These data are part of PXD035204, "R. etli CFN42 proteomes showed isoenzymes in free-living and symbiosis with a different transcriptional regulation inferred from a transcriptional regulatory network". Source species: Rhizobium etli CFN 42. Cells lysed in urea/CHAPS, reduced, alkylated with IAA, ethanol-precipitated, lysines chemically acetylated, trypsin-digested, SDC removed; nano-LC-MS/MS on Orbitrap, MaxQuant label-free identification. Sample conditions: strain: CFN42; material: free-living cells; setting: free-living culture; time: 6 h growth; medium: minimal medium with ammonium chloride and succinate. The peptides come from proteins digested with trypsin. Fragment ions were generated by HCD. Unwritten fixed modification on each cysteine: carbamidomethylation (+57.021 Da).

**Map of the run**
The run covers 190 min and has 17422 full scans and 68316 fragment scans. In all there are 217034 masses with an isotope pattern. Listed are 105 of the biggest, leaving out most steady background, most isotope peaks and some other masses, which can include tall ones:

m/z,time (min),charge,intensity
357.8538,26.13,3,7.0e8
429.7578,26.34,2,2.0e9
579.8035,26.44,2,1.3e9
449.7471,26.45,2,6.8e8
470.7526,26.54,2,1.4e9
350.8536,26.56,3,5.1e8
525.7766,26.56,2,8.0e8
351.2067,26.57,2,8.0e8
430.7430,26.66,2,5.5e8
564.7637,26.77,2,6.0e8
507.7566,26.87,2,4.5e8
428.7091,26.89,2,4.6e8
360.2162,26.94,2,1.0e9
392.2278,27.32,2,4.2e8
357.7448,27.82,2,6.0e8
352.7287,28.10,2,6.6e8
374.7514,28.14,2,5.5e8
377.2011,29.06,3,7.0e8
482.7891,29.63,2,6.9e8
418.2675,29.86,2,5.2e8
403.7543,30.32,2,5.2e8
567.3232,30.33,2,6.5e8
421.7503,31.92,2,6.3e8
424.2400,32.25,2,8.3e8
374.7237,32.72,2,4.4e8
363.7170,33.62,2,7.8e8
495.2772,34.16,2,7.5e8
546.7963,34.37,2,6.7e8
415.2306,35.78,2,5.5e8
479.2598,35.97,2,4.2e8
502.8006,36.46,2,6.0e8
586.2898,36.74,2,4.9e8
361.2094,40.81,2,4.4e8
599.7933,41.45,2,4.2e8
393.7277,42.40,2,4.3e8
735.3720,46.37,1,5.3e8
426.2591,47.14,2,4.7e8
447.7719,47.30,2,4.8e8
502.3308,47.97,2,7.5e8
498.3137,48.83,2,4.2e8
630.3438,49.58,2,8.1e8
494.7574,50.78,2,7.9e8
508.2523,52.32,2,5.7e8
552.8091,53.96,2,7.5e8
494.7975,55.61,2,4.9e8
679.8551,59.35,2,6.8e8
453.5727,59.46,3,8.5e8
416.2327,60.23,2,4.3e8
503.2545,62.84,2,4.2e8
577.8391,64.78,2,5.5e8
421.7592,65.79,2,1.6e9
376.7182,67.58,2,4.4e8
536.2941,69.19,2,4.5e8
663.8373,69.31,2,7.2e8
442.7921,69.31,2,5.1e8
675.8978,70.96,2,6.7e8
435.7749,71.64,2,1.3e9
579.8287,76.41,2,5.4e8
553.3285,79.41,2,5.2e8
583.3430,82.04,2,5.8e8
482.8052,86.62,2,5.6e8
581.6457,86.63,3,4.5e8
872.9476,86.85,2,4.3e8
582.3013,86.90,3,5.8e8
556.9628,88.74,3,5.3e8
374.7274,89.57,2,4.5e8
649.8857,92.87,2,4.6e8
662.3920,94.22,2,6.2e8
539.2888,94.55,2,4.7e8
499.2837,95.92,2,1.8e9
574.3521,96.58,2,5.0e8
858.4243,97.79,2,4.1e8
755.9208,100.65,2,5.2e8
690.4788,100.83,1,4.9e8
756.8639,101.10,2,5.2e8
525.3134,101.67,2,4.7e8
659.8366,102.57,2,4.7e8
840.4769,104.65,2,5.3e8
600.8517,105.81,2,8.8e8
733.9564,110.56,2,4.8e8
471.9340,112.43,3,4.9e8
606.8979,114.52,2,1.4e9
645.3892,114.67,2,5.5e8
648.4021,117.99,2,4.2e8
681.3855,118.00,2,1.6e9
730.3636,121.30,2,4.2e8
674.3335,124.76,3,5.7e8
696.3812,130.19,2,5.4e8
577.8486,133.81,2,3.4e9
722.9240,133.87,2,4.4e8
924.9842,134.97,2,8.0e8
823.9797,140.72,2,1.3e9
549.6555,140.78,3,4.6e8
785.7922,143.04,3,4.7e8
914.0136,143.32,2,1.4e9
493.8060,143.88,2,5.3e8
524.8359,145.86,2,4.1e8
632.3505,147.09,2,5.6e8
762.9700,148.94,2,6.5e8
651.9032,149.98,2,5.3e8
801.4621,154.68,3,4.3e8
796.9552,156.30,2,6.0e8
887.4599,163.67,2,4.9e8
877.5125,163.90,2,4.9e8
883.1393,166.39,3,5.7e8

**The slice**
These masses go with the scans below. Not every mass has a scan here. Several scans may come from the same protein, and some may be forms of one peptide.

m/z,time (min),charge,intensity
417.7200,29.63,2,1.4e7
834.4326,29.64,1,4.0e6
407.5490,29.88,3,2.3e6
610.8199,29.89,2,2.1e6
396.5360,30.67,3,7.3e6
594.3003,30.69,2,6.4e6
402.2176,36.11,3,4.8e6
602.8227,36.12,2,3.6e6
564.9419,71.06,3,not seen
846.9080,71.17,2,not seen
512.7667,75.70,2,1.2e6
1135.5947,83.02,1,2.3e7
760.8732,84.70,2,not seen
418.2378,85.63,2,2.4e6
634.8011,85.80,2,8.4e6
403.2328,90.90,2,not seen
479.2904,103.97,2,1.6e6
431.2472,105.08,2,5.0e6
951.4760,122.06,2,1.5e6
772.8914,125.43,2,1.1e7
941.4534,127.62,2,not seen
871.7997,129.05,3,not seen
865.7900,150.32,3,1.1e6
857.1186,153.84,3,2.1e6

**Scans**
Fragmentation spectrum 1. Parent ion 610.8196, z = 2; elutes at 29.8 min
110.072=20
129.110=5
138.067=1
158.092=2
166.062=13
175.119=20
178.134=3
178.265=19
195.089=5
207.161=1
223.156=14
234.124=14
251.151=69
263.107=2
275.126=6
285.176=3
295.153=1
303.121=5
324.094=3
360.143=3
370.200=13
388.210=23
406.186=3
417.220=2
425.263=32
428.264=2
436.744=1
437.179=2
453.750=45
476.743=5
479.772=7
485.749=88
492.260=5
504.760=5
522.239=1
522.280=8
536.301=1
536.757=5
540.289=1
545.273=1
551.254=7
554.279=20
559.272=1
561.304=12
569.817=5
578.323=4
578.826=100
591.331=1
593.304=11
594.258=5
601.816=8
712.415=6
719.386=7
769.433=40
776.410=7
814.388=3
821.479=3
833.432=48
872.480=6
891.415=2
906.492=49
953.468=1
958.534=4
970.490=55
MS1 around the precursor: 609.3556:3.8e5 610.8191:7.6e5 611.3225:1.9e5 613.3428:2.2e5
ID: LHHGGQVGLM[+15.9949]R (firm, 99%)
Fragment matches: y1+ (175.119) | y4+ (492.260) | y5+ (591.331) | y6+ (719.386) | y7+ (776.410) | y8+ (833.432) | y8++ (417.220) | y9+ (970.490) | y9++ (485.749) | y10++ (554.279) | b2+ (251.151) | b3+ (388.210) | y1-NH3+ (158.092) | y4-CH4SO+ (428.264) | y7-CH4SO+ (712.415) | y8-CH4SO+ (769.433) | y9-CH4SO+ (906.492) | y9-NH3+ (953.468) | y9-CH4SO++ (453.750) | y10-CH4SO++ (522.280) | b3-H2O+ (370.200) | a2+ (223.156) | p-H2O++ (601.816) | int. HG (195.089) | int. HH (275.126) | imm(H) (110.072)

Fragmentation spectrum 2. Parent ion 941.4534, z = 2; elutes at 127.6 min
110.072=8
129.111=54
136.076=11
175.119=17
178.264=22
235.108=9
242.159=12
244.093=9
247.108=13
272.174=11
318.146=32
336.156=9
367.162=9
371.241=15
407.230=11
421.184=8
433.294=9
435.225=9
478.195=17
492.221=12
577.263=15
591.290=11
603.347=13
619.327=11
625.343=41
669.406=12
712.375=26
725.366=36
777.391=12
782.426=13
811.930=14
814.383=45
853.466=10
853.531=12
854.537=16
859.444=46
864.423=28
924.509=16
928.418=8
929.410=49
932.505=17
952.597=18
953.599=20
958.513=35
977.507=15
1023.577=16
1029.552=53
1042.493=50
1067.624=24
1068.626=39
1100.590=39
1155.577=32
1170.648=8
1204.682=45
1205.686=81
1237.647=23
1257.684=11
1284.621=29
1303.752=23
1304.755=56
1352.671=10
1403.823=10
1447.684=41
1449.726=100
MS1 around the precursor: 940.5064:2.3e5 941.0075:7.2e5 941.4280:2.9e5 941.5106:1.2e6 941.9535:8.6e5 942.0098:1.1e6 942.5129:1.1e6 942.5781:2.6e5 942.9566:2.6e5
ID: YTAVYEILDGNEQNPR (firm, 99%)
Fragment matches: y1+ (175.119) | y2+ (272.174) | y7+ (814.383) | y8+ (929.410) | y9+ (1042.493) | y10+ (1155.577) | y11+ (1284.621) | y12+ (1447.684) | b3+ (336.156) | b4+ (435.225) | b2-H2O+ (247.108) | b3-H2O+ (318.146) | a4+ (407.230) | imm(Y) (136.076)

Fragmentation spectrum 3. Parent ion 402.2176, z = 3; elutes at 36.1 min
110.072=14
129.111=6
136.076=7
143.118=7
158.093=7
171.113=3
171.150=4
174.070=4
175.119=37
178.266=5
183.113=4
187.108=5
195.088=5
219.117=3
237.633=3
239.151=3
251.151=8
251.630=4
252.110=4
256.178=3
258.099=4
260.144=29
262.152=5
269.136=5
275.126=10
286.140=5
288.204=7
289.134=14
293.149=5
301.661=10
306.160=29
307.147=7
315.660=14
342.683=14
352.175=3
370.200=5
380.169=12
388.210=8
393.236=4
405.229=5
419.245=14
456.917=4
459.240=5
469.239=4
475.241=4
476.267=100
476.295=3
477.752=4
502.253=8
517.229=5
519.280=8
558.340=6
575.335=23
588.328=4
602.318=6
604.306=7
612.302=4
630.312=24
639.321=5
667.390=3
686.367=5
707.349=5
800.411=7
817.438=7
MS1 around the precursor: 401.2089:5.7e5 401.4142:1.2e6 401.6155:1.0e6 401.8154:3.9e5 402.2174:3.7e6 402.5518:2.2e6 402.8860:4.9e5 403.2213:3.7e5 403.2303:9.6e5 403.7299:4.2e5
Relative to scan 1, this peptide measures about 15.99 Da lighter. The peaks in common include that scan's b2+, b3+ and y1+. Moved by the same mass, divided by the ion's charge: scan 1's y4+ to 476.267, y5+ to 575.335, y8+ to 817.438, y9++ to 477.752.
ID: LHHGGQVGLMR (firm, 99%)
Fragment matches: y1+ (175.119) | y2+ (306.160) | y3+ (419.245) | y4+ (476.267) | y5+ (575.335) | y8+ (817.438) | y9++ (477.752) | b2+ (251.151) | b3+ (388.210) | b5+ (502.253) | b5++ (251.630) | b6+ (630.312) | b6++ (315.660) | y1-NH3+ (158.093) | y2-NH3+ (289.134) | y4-NH3+ (459.240) | y6-NH3+ (686.367) | y8-NH3+ (800.411) | y9-NH3++ (469.239) | b3-H2O+ (370.200) | b6-H2O+ (612.302) | b6-NH3++ (307.147) | a6+ (602.318) | int. GL-CO (143.118) | int. GL (171.113) | int. HG (195.088) | int. HGG (252.110) | int. HH (275.126) | int. HGGQ (380.169) | imm(H) (110.072)

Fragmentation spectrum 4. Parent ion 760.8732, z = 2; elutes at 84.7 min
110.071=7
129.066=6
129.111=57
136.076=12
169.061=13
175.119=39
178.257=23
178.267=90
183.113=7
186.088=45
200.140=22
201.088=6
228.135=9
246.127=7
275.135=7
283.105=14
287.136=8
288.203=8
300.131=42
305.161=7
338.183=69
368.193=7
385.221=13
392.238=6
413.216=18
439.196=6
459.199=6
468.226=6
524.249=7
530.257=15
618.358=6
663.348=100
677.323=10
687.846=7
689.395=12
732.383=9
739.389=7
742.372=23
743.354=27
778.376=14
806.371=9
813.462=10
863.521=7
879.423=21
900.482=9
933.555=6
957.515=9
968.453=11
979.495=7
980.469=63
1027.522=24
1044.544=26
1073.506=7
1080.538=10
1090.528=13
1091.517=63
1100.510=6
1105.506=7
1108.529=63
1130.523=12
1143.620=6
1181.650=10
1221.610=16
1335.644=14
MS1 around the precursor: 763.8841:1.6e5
ID: GQNIQTTDPIDYR (firm, 99%)
Fragment matches: y1+ (175.119) | y2+ (338.183) | y5+ (663.348) | y6+ (778.376) | y7+ (879.423) | y8+ (980.469) | y9+ (1108.529) | y10+ (1221.610) | b2+ (186.088) | b3+ (300.131) | b4+ (413.216) | y9-H2O+ (1090.528) | b2-NH3+ (169.061) | b3-NH3+ (283.105) | b5-NH3+ (524.249) | a4+ (385.221) | int. NI-CO (200.140) | int. NI (228.135) | imm(Y) (136.076)

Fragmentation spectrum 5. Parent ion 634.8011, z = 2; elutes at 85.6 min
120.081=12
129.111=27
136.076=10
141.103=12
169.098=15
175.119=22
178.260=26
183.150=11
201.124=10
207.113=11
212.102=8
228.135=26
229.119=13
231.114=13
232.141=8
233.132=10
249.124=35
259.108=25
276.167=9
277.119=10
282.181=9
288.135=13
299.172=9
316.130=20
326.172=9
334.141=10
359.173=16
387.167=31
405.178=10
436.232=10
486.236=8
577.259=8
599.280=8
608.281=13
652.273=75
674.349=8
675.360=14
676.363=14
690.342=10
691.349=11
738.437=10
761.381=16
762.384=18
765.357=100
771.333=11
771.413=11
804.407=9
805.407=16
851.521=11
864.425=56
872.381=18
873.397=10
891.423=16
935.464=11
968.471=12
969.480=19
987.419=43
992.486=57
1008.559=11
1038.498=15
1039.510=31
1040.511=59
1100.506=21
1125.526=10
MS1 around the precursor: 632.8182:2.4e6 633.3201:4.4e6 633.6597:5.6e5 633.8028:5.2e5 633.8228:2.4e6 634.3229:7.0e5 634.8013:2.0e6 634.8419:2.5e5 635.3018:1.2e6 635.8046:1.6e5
ID: EFGAVISCETR (firm, 99%)
Fragment matches: y1+ (175.119) | y2+ (276.167) | y5+ (652.273) | y6+ (765.357) | y7+ (864.425) | y8+ (935.464) | y9+ (992.486) | b2+ (277.119) | b3+ (334.141) | b4+ (405.178) | b2-H2O+ (259.108) | b3-H2O+ (316.130) | b4-H2O+ (387.167) | b5-H2O+ (486.236) | a2+ (249.124) | int. IS (201.124) | int. GAV (228.135) | imm(F) (120.081)

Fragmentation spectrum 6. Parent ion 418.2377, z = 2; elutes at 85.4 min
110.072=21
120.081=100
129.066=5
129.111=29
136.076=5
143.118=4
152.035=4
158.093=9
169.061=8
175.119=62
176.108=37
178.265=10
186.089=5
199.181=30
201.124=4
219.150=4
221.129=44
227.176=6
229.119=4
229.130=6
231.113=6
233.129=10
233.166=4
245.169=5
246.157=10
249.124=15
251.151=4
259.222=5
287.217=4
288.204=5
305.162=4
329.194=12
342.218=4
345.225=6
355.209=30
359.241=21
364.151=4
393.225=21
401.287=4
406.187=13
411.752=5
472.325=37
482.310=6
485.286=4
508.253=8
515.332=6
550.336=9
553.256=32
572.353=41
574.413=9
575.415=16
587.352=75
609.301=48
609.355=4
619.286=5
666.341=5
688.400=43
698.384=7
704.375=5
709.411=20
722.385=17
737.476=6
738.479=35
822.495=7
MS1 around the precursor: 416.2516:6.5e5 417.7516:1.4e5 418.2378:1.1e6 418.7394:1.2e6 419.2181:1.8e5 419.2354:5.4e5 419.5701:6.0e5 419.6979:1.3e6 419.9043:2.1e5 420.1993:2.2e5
ID: FTDILAR (firm, 99%)
Fragment matches: y1+ (175.119) | y2+ (246.157) | y3+ (359.241) | y4+ (472.325) | y5+ (587.352) | y6+ (688.400) | b2+ (249.124) | b3+ (364.151) | y1-NH3+ (158.093) | y2-NH3+ (229.130) | y3-NH3+ (342.218) | b2-H2O+ (231.113) | a2+ (221.129) | int. IL-CO (199.181) | int. DI-CO (201.124) | int. IL (227.176) | int. DI (229.119) | imm(F) (120.081)
Likely also present: GQTFLHGGLGIR, 3+, precursor 419.24. Ions: b2+ (186.089) | y2+ (288.204) | y3+ (345.225) | y5+ (515.332) | y6+ (572.353) | y7+ (709.411) | y8+ (822.495)

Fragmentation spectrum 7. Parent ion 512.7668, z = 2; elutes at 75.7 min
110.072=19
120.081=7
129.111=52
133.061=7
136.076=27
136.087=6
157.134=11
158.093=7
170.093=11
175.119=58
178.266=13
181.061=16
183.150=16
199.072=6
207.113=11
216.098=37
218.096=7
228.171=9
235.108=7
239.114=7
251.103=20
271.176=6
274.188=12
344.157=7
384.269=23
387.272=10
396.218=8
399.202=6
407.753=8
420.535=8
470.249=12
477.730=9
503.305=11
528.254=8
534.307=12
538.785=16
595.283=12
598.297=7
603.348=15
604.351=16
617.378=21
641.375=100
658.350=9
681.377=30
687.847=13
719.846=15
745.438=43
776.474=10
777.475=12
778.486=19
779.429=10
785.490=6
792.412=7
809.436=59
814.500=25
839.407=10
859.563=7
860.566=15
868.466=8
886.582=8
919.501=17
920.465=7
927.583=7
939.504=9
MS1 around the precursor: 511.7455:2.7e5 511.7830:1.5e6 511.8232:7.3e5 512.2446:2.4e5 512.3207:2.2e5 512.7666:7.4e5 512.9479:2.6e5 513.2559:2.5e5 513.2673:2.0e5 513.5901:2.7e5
ID: SQQFM[+15.9949]LVR (firm, 99%)
Fragment matches: y1+ (175.119) | y2+ (274.188) | y3+ (387.272) | y4+ (534.307) | y5+ (681.377) | y6+ (809.436) | b2+ (216.098) | b3+ (344.157) | y1-NH3+ (158.093) | y5-CH4SO+ (617.378) | y6-CH4SO+ (745.438) | y6-NH3+ (792.412) | y7-NH3+ (920.465) | b2-NH3+ (199.072) | imm(F) (120.081)

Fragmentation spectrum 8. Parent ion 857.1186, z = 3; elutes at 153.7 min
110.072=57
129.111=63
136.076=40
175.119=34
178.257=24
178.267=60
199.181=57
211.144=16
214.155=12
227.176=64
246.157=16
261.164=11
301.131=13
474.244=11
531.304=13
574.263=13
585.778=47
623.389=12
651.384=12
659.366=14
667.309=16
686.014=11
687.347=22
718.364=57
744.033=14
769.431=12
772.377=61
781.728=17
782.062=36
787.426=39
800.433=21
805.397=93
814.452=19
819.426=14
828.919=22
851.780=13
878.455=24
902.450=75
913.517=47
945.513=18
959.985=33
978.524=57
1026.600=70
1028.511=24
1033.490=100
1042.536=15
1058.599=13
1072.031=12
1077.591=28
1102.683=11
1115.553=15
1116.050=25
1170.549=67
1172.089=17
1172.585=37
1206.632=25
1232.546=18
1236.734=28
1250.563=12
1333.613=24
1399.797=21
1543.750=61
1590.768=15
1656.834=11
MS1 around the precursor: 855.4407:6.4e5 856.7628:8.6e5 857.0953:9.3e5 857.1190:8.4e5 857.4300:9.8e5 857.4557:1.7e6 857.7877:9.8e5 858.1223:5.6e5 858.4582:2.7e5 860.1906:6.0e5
ID: LLLSSHYVLPLYHMDQQWVAR (firm, 99%)
Fragment matches: y1+ (175.119) | y2+ (246.157) | y4+ (531.304) | y5+ (659.366) | y6+ (787.426) | y7+ (902.450) | y8+ (1033.490) | y9+ (1170.549) | y9++ (585.778) | y10+ (1333.613) | y10++ (667.309) | y12+ (1543.750) | y12++ (772.377) | y13+ (1656.834) | y13++ (828.919) | y14++ (878.455) | y15++ (959.985) | y16++ (1028.511) | y17++ (1072.031) | y18++ (1115.553) | y18+++ (744.033) | y19++ (1172.089) | y19+++ (781.728) | y20+++ (819.426) | b2+ (227.176) | b6+ (651.384) | b7+ (814.452) | b8+ (913.517) | b9+ (1026.600) | b11+ (1236.734) | b12+ (1399.797) | a2+ (199.181) | a6+ (623.389) | int. LP (211.144) | int. HY (301.131) | imm(H) (110.072) | imm(Y) (136.076) | y19+++ iso1 (782.062) | y18++ iso1 (1116.050) | y19++ iso1 (1172.585)

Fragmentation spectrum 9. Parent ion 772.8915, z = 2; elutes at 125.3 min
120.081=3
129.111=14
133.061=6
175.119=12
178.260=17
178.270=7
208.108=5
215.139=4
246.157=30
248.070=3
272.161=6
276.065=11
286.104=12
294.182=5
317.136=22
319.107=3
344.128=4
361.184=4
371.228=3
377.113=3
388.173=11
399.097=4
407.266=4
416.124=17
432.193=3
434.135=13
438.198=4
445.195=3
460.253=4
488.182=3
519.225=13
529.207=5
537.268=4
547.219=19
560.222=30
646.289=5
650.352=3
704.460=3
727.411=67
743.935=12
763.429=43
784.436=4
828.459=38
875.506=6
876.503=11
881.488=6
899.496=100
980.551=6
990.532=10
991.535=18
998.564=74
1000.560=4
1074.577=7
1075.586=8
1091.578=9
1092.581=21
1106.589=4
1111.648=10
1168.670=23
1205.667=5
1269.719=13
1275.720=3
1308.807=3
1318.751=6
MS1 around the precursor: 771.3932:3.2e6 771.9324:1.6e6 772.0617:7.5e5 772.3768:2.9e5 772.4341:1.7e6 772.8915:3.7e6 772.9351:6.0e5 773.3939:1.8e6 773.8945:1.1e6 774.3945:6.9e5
ID: DCTGLVATPGLVDAR (firm, 99%)
Fragment matches: y1+ (175.119) | y2+ (246.157) | y3+ (361.184) | y4+ (460.253) | y7+ (727.411) | y8+ (828.459) | y9+ (899.496) | y10+ (998.564) | y11+ (1111.648) | y12+ (1168.670) | y13+ (1269.719) | b2+ (276.065) | b3+ (377.113) | b4+ (434.135) | b5+ (547.219) | b6+ (646.289) | y9-H2O+ (881.488) | y10-H2O+ (980.551) | b4-H2O+ (416.124) | b5-H2O+ (529.207) | a2+ (248.070) | a5+ (519.225) | int. TGL (272.161) | int. CTG (319.107) | int. TGLV (371.228) | int. CTGL (432.193)

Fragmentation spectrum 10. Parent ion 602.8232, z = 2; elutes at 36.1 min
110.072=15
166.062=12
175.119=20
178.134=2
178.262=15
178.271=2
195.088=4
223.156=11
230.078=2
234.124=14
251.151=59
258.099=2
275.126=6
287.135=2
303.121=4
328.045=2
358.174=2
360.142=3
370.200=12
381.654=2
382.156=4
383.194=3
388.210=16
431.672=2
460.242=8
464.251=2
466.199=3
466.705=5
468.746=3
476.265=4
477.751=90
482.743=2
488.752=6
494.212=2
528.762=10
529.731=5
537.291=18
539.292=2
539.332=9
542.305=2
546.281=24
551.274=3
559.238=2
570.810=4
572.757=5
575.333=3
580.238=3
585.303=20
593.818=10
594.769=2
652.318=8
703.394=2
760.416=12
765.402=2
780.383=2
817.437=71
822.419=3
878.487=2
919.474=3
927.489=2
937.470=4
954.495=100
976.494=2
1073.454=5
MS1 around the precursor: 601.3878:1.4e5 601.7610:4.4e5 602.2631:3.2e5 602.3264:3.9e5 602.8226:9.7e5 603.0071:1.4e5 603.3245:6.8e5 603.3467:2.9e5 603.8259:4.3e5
Same neutral mass as scan 3, at another charge and at about the same time. Shared peaks include that scan's b2+, b3+, y1+, y4+, y5+, y8+ and y9++.
ID: LHHGGQVGLMR (firm, 99%)
Fragment matches: y1+ (175.119) | y4+ (476.265) | y5+ (575.333) | y6+ (703.394) | y7+ (760.416) | y8+ (817.437) | y9+ (954.495) | y9++ (477.751) | y10++ (546.281) | b2+ (251.151) | b3+ (388.210) | y9-NH3+ (937.470) | b3-H2O+ (370.200) | a2+ (223.156) | p-H2O++ (593.818) | int. HG (195.088) | int. HH (275.126) | imm(H) (110.072)
Likely also present: DNGPGIDPQHR, 2+, precursor 603.29. Ions: b2+ (230.078) | y4+ (537.291) | y5+ (652.318) | y6+ (765.402) | y7+ (822.419) | y8+ (919.474) | y9+ (976.494)

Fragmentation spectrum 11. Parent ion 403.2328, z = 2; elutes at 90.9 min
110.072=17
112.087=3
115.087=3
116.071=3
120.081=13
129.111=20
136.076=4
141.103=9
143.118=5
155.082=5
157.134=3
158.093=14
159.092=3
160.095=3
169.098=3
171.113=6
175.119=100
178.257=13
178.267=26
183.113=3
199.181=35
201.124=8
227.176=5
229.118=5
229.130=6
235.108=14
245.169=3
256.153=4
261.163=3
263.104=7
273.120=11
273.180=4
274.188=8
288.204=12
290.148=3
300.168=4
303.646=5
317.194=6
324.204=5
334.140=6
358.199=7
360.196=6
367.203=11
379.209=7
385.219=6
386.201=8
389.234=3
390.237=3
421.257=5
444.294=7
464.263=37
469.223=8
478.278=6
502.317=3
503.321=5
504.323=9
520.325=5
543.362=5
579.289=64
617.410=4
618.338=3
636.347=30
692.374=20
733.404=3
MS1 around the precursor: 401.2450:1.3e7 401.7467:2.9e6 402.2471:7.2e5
ID: LLDFAAR (good, 85%) or something unlisted (speculative, 15%)
Fragment matches: y1+ (175.119) | y3+ (317.194) | y4+ (464.263) | y5+ (579.289) | y5++ (290.148) | y6+ (692.374) | b2+ (227.176) | y1-NH3+ (158.093) | y2-NH3+ (229.130) | y3-NH3+ (300.168) | a2+ (199.181) | int. LD-CO (201.124) | int. LD (229.118) | int. DF-CO (235.108) | int. DF (263.104) | int. DFA (334.140) | imm(R-NH3) (112.087) | imm(F) (120.081)

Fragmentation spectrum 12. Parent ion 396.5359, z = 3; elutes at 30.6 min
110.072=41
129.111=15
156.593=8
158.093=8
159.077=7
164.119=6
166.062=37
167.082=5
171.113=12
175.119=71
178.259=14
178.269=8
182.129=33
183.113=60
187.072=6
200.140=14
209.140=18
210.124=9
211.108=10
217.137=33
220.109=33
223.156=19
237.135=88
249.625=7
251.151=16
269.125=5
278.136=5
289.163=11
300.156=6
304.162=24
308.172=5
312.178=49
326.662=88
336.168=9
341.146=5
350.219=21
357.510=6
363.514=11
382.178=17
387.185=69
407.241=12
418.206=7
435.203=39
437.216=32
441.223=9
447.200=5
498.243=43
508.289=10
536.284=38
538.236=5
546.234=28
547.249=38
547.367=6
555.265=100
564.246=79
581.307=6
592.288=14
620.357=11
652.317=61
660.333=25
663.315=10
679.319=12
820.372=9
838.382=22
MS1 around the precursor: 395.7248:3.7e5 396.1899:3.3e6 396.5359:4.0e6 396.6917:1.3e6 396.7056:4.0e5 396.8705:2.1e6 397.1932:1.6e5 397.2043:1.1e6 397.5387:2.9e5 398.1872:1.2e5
ID: VHIGEPGGEHR (firm, 99%)
Fragment matches: y1+ (175.119) | y2+ (312.178) | y2++ (156.593) | y3+ (441.223) | y4+ (498.243) | y4++ (249.625) | y5+ (555.265) | y5++ (278.136) | y6+ (652.317) | y6++ (326.662) | y8+ (838.382) | y10+++ (363.514) | b2+ (237.135) | b3+ (350.219) | b4+ (407.241) | b5+ (536.284) | y1-NH3+ (158.093) | y5-NH3+ (538.236) | y7-H2O++ (382.178) | y8-H2O+ (820.372) | a2+ (209.140) | a5+ (508.289) | int. GE-CO (159.077) | int. IG (171.113) | int. GE (187.072) | int. HI-CO (223.156) | int. HI (251.151) | int. IGE (300.156) | int. HIG (308.172) | int. GEPG (341.146) | int. HIGE (437.216) | imm(H) (110.072)

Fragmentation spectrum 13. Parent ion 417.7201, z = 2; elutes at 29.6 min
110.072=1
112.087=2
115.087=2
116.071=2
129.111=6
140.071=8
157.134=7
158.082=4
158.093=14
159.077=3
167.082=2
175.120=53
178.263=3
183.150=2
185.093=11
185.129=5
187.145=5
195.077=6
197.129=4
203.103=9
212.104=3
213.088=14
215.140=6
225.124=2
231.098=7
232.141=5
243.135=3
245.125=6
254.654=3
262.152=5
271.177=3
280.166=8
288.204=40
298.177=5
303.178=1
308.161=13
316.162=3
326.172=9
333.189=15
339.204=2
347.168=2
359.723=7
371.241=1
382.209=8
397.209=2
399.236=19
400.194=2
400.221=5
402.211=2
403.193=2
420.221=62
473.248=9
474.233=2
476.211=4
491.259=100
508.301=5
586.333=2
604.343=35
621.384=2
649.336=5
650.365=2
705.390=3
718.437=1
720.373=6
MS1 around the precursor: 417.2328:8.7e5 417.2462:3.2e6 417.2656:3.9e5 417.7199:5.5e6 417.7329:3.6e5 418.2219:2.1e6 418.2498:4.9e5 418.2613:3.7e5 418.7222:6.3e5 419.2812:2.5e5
ID: ETIASASR (firm, 99%)
Fragment matches: y1+ (175.120) | y2+ (262.152) | y3+ (333.189) | y4+ (420.221) | y5+ (491.259) | y6+ (604.343) | y7+ (705.390) | b2+ (231.098) | y1-NH3+ (158.093) | y2-NH3+ (245.125) | y3-NH3+ (316.162) | y4-H2O+ (402.211) | y4-NH3+ (403.193) | y5-H2O+ (473.248) | y5-NH3+ (474.233) | y6-H2O+ (586.333) | b2-H2O+ (213.088) | b3-H2O+ (326.172) | b4-H2O+ (397.209) | a2+ (203.103) | int. IA-CO (157.134) | int. AS (159.077) | int. IA (185.129) | int. TI-CO (187.145) | int. TI-H2O (197.129) | int. TI (215.140) | imm(R-NH3) (112.087)

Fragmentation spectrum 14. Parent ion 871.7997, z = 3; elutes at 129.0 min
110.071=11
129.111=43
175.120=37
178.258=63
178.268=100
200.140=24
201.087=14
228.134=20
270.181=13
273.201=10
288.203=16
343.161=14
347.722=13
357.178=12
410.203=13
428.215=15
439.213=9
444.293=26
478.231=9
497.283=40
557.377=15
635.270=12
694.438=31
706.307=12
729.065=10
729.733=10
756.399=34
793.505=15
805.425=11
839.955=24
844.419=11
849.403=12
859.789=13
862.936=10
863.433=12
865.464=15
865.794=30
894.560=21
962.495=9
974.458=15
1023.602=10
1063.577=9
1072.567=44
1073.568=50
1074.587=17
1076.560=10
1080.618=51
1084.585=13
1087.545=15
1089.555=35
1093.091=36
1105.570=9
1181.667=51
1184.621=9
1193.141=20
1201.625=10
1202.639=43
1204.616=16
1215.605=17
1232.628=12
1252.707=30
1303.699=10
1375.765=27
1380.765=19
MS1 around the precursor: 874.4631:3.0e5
ID: QVAEPHLSELQQATGETVHLGVLR with an M+1 precursor (firm, 99%)
Fragment matches: y1+ (175.120) | y2+ (288.203) | y4+ (444.293) | y5+ (557.377) | y6+ (694.438) | y6++ (347.722) | y7+ (793.505) | y8+ (894.560) | y9+ (1023.602) | y10+ (1080.618) | y11+ (1181.667) | y12+ (1252.707) | y13+ (1380.765) | y20++ (1093.091) | y22++ (1193.141) | b2+ (228.134) | b4+ (428.215) | b11+ (1232.628) | y20-NH3++ (1084.585) | y22-NH3++ (1184.621) | b4-H2O+ (410.203) | b9-NH3+ (974.458) | b10-NH3+ (1087.545) | b11-NH3+ (1215.605) | a2+ (200.140) | p-H2O+++ (865.464) | p-NH3+++ (865.794) | int. AE (201.087) | int. LGV (270.181) | imm(H) (110.071)

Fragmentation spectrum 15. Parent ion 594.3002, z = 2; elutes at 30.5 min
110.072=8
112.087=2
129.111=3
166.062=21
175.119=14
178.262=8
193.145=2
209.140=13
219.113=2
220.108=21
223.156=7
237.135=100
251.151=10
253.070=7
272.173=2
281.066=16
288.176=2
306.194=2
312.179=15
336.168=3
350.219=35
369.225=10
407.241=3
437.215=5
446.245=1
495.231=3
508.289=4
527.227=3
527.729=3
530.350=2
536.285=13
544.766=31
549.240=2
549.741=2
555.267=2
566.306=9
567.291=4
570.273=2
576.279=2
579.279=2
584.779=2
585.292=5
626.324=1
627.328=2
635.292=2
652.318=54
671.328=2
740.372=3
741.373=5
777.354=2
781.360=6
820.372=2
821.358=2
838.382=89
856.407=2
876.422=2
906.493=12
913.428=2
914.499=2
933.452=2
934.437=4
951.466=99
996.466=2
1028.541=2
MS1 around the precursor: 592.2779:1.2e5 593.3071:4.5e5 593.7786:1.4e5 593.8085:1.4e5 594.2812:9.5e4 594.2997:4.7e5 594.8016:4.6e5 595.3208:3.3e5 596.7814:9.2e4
The same neutral mass as scan 12, in a different charge state and at about the same time. Recurring here: that scan's b3+, b4+, b5+, y1+, y2+, y5+, y6+ and y8+.
ID: VHIGEPGGEHR (firm, 99%)
Fragment matches: y1+ (175.119) | y2+ (312.179) | y5+ (555.267) | y6+ (652.318) | y7+ (781.360) | y8+ (838.382) | y9+ (951.466) | y10++ (544.766) | b2+ (237.135) | b3+ (350.219) | b4+ (407.241) | b5+ (536.285) | b9+ (876.422) | y6-NH3+ (635.292) | y8-H2O+ (820.372) | y8-NH3+ (821.358) | y9-H2O+ (933.452) | y9-NH3+ (934.437) | a2+ (209.140) | a5+ (508.289) | p-H2O++ (585.292) | int. HI-CO (223.156) | int. HI (251.151) | int. HIGE (437.215) | imm(H) (110.072) | imm(R-NH3) (112.087)

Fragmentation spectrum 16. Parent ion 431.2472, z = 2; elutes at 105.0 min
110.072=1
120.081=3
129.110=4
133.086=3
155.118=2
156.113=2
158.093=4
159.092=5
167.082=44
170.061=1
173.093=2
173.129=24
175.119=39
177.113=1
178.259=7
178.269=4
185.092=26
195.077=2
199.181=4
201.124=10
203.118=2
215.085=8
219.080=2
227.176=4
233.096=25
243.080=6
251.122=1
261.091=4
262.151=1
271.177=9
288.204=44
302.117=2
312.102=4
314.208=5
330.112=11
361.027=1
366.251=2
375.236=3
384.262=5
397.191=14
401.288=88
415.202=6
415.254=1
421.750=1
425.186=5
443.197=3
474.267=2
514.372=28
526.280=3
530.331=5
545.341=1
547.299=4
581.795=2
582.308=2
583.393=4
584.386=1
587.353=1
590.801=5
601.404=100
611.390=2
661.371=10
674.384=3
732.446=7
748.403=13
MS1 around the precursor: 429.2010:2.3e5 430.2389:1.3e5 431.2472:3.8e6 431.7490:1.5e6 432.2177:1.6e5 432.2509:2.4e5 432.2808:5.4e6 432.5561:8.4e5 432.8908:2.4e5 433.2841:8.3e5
ID: LSMELLR (firm, 99%)
Fragment matches: y1+ (175.119) | y2+ (288.204) | y3+ (401.288) | y4+ (530.331) | y5+ (661.371) | y6+ (748.403) | b2+ (201.124) | y1-NH3+ (158.093) | y2-NH3+ (271.177) | y3-NH3+ (384.262) | b4-H2O+ (443.197) | a2+ (173.129)

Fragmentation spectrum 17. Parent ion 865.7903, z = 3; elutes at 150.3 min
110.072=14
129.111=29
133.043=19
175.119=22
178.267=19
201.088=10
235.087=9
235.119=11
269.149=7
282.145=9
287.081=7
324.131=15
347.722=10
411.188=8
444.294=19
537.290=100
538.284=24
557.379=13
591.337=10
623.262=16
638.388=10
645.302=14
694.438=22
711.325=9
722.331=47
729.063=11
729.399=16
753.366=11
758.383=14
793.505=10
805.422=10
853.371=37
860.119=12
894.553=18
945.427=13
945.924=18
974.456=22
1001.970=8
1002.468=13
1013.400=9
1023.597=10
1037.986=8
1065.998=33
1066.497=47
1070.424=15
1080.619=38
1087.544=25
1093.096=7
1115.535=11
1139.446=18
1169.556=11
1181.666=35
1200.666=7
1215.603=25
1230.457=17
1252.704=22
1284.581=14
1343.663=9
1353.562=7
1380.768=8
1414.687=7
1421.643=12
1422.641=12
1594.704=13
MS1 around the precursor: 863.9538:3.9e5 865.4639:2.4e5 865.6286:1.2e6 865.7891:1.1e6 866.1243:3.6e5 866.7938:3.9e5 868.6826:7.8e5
ID: [-17.0265]-QVAEPHLSELQQATGETVHLGVLR (firm, 99%)
Fragment matches: y1+ (175.119) | y4+ (444.294) | y5+ (557.379) | y6+ (694.438) | y6++ (347.722) | y7+ (793.505) | y8+ (894.553) | y9+ (1023.597) | y10+ (1080.619) | y11+ (1181.666) | y11++ (591.337) | y12+ (1252.704) | y13+ (1380.768) | y20++ (1093.096) | b3+ (282.145) | b4+ (411.188) | b6+ (645.302) | b7+ (758.383) | b9+ (974.456) | b10+ (1087.544) | b11+ (1215.603) | b12+ (1343.663) | b13+ (1414.687) | p-NH3+++ (860.119) | imm(H) (110.072)

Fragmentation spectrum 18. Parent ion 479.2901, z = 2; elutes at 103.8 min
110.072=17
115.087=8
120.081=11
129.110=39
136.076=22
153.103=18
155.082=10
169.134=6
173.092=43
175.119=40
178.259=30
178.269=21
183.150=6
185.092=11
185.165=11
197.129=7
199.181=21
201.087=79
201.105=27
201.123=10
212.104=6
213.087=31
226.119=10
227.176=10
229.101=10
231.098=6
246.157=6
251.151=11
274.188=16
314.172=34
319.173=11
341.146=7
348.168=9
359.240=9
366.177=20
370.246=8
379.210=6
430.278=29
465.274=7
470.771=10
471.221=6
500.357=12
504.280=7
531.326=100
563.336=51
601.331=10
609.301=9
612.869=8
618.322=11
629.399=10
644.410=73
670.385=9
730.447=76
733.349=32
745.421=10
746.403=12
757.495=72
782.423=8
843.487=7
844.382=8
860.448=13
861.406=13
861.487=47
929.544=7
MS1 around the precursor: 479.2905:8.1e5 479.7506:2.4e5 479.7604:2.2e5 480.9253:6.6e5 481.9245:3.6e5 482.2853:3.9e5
ID: AELLTALAR (firm, 99%)
Fragment matches: y1+ (175.119) | y2+ (246.157) | y3+ (359.240) | y4+ (430.278) | y5+ (531.326) | y6+ (644.410) | y7+ (757.495) | b2+ (201.087) | b3+ (314.172) | y7-H2O++ (370.246) | a2+ (173.092)

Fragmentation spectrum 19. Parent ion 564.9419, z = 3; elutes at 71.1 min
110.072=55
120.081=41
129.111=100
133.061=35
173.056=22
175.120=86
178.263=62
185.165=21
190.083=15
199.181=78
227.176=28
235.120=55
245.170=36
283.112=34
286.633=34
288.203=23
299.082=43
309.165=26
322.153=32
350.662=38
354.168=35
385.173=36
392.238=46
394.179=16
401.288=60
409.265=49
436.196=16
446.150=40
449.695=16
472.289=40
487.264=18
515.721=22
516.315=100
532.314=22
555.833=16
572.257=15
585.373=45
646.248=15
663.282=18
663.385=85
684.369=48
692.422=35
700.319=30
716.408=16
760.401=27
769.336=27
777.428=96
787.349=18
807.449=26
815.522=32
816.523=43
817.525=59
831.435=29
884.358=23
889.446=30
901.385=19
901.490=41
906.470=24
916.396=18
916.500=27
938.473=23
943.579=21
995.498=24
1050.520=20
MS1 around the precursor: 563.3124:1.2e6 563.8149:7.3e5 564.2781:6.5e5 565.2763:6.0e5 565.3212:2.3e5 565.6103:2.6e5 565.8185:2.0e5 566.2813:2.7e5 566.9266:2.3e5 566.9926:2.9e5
ID: HPHAEAGSENFDLLR (firm, 99%)
Fragment matches: y1+ (175.120) | y2+ (288.203) | y3+ (401.288) | y4+ (516.315) | y5+ (663.385) | y6+ (777.428) | y7+ (906.470) | y9+ (1050.520) | b2+ (235.120) | b5+ (572.257) | b5++ (286.633) | b6++ (322.153) | b7+ (700.319) | b7++ (350.662) | b8+ (787.349) | b8++ (394.179) | b9+ (916.396) | b10++ (515.721) | y6-NH3+ (760.401) | y7-NH3+ (889.446) | b3-H2O+ (354.168) | b8-H2O+ (769.336) | b8-H2O++ (385.173) | b9-H2O++ (449.695) | int. LL-CO (199.181) | int. LL (227.176) | imm(H) (110.072) | imm(F) (120.081)

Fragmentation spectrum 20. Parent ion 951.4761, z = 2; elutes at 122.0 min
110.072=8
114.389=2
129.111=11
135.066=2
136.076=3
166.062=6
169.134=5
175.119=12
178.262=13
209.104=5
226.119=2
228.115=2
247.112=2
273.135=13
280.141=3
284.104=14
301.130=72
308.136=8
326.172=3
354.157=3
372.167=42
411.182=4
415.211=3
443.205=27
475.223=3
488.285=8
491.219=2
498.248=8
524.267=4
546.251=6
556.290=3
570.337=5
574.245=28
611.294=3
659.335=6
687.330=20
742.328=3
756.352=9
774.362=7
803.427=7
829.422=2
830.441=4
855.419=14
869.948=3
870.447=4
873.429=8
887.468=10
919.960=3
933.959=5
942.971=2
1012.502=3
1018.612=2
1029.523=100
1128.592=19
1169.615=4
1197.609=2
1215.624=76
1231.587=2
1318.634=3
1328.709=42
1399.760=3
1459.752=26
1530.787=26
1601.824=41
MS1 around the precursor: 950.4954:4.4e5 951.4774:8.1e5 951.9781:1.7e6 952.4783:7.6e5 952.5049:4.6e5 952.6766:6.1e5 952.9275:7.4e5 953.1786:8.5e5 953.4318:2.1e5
ID: YHAAMISVPESVEAIER (firm, 99%)
Fragment matches: y1+ (175.119) | y4+ (488.285) | y7+ (803.427) | y9+ (1029.523) | y10+ (1128.592) | y11+ (1215.624) | y12+ (1328.709) | y13+ (1459.752) | y14+ (1530.787) | y15+ (1601.824) | y16++ (869.948) | b2+ (301.130) | b3+ (372.167) | b4+ (443.205) | b5+ (574.245) | b6+ (687.330) | b7+ (774.362) | b8+ (873.429) | y9-NH3+ (1012.502) | y10-NH3++ (556.290) | y11-H2O+ (1197.609) | b3-H2O+ (354.157) | b7-H2O+ (756.352) | b8-H2O+ (855.419) | a2+ (273.135) | a4+ (415.211) | a5+ (546.251) | a6+ (659.335) | p-NH3++ (942.971) | int. HA (209.104) | int. HAA (280.141) | int. VPE (326.172) | int. HAAM (411.182) | imm(H) (110.072) | imm(Y) (136.076) | y16++ iso1 (870.447)

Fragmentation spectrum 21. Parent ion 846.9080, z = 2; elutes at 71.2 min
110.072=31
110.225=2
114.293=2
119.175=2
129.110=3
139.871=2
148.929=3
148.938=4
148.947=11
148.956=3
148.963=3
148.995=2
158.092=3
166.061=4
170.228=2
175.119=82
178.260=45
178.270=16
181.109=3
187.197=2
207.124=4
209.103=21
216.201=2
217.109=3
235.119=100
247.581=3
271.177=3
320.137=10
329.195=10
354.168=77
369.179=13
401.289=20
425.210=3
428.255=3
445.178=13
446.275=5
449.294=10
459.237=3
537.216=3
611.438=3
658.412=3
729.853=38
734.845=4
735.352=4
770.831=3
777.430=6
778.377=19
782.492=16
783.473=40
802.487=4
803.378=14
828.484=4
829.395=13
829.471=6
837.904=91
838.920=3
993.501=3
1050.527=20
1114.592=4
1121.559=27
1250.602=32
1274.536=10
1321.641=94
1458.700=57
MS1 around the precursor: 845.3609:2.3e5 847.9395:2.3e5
Same neutral mass as scan 19, at another charge and at about the same time. Shared peaks include that scan's b2+, y1+, y3+, y6+ and y9+.
ID: HPHAEAGSENFDLLR (firm, 99%)
Fragment matches: y1+ (175.119) | y3+ (401.289) | y6+ (777.430) | y8+ (993.501) | y9+ (1050.527) | y10+ (1121.559) | y11+ (1250.602) | y12+ (1321.641) | y13+ (1458.700) | y13++ (729.853) | y14++ (778.377) | b2+ (235.119) | y1-NH3+ (158.092) | y2-NH3+ (271.177) | b2-H2O+ (217.109) | b3-H2O+ (354.168) | b4-H2O+ (425.210) | a2+ (207.124) | p-H2O++ (837.904) | int. HA-CO (181.109) | int. HA (209.103) | imm(H) (110.072)

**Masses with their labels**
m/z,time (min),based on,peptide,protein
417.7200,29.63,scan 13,ETIASASR,Probable dihydroorotase protein (Q2K9P6)
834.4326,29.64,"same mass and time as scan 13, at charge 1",ETIASASR,Probable dihydroorotase protein (Q2K9P6)
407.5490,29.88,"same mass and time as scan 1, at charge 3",LHHGGQVGLM[+15.9949]R,Probable dihydroorotase protein (Q2K9P6)
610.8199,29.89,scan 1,LHHGGQVGLM[+15.9949]R,Probable dihydroorotase protein (Q2K9P6)
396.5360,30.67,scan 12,VHIGEPGGEHR,Probable dihydroorotase protein (Q2K9P6)
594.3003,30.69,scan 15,VHIGEPGGEHR,Probable dihydroorotase protein (Q2K9P6)
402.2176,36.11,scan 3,LHHGGQVGLMR,Probable dihydroorotase protein (Q2K9P6)
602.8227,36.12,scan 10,LHHGGQVGLMR,Probable dihydroorotase protein (Q2K9P6)
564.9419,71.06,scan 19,HPHAEAGSENFDLLR,Monooxygenase protein (Q2KA73)
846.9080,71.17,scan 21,HPHAEAGSENFDLLR,Monooxygenase protein (Q2KA73)
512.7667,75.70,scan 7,SQQFM[+15.9949]LVR,"Amino acid ABC transporter, substrate-binding protein (Q2K378)"
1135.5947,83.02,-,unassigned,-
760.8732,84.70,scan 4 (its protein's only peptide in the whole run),GQNIQTTDPIDYR,fliP (rests on one peptide)
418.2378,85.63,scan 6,FTDILAR,"Probable transcriptional regulator protein, IclR family (Q2KBW9)"
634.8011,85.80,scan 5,EFGAVISCETR,Probable dihydroorotase protein (Q2K9P6)
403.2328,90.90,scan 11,LLDFAAR,"Probable transcriptional regulator protein, IclR family (Q2KBW9)"
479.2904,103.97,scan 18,AELLTALAR,Monooxygenase protein (Q2KA73)
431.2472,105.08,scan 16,LSMELLR,"Probable transcriptional regulator protein, IclR family (Q2KBW9)"
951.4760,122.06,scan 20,YHAAMISVPESVEAIER,Probable dihydroorotase protein (Q2K9P6)
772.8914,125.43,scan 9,DCTGLVATPGLVDAR,Probable dihydroorotase protein (Q2K9P6)
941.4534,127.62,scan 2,YTAVYEILDGNEQNPR,"Amino acid ABC transporter, substrate-binding protein (Q2K378)"
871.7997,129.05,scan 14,QVAEPHLSELQQATGETVHLGVLR with an M+1 precursor,"Probable transcriptional regulator protein, IclR family (Q2KBW9)"
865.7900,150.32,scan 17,[-17.0265]-QVAEPHLSELQQATGETVHLGVLR,"Probable transcriptional regulator protein, IclR family (Q2KBW9)"
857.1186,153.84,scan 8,LLLSSHYVLPLYHMDQQWVAR,"Probable peptide ABC transporter, substrate-binding protein (Q2K8F3)"

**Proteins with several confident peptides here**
- Scans 1, 3, 5, 9, 10, 12, 13, 15 and 20: 6 peptides of Probable dihydroorotase protein (RHE_CH01641, Q2K9P6). These scans cover residues 52-85, 177-187, 234-250 and 344-354 of its 429 residues.
- Scans 2 and 7: 2 peptides of Amino acid ABC transporter, substrate-binding protein (RHE_CH03963, Q2K378). These scans cover residues 119-126 and 156-171 of its 265 residues.
- Scans 6, 11, 14, 16 and 17: 4 peptides of Probable transcriptional regulator protein, IclR family (RHE_CH00856, Q2KBW9). These scans cover residues 35-41, 76-82, 91-114 and 233-239 of its 264 residues.
- Scans 18, 19 and 21: 2 peptides of Monooxygenase protein (RHE_CH01460, Q2KA73). These scans cover residues 25-39 and 330-338 of its 434 residues.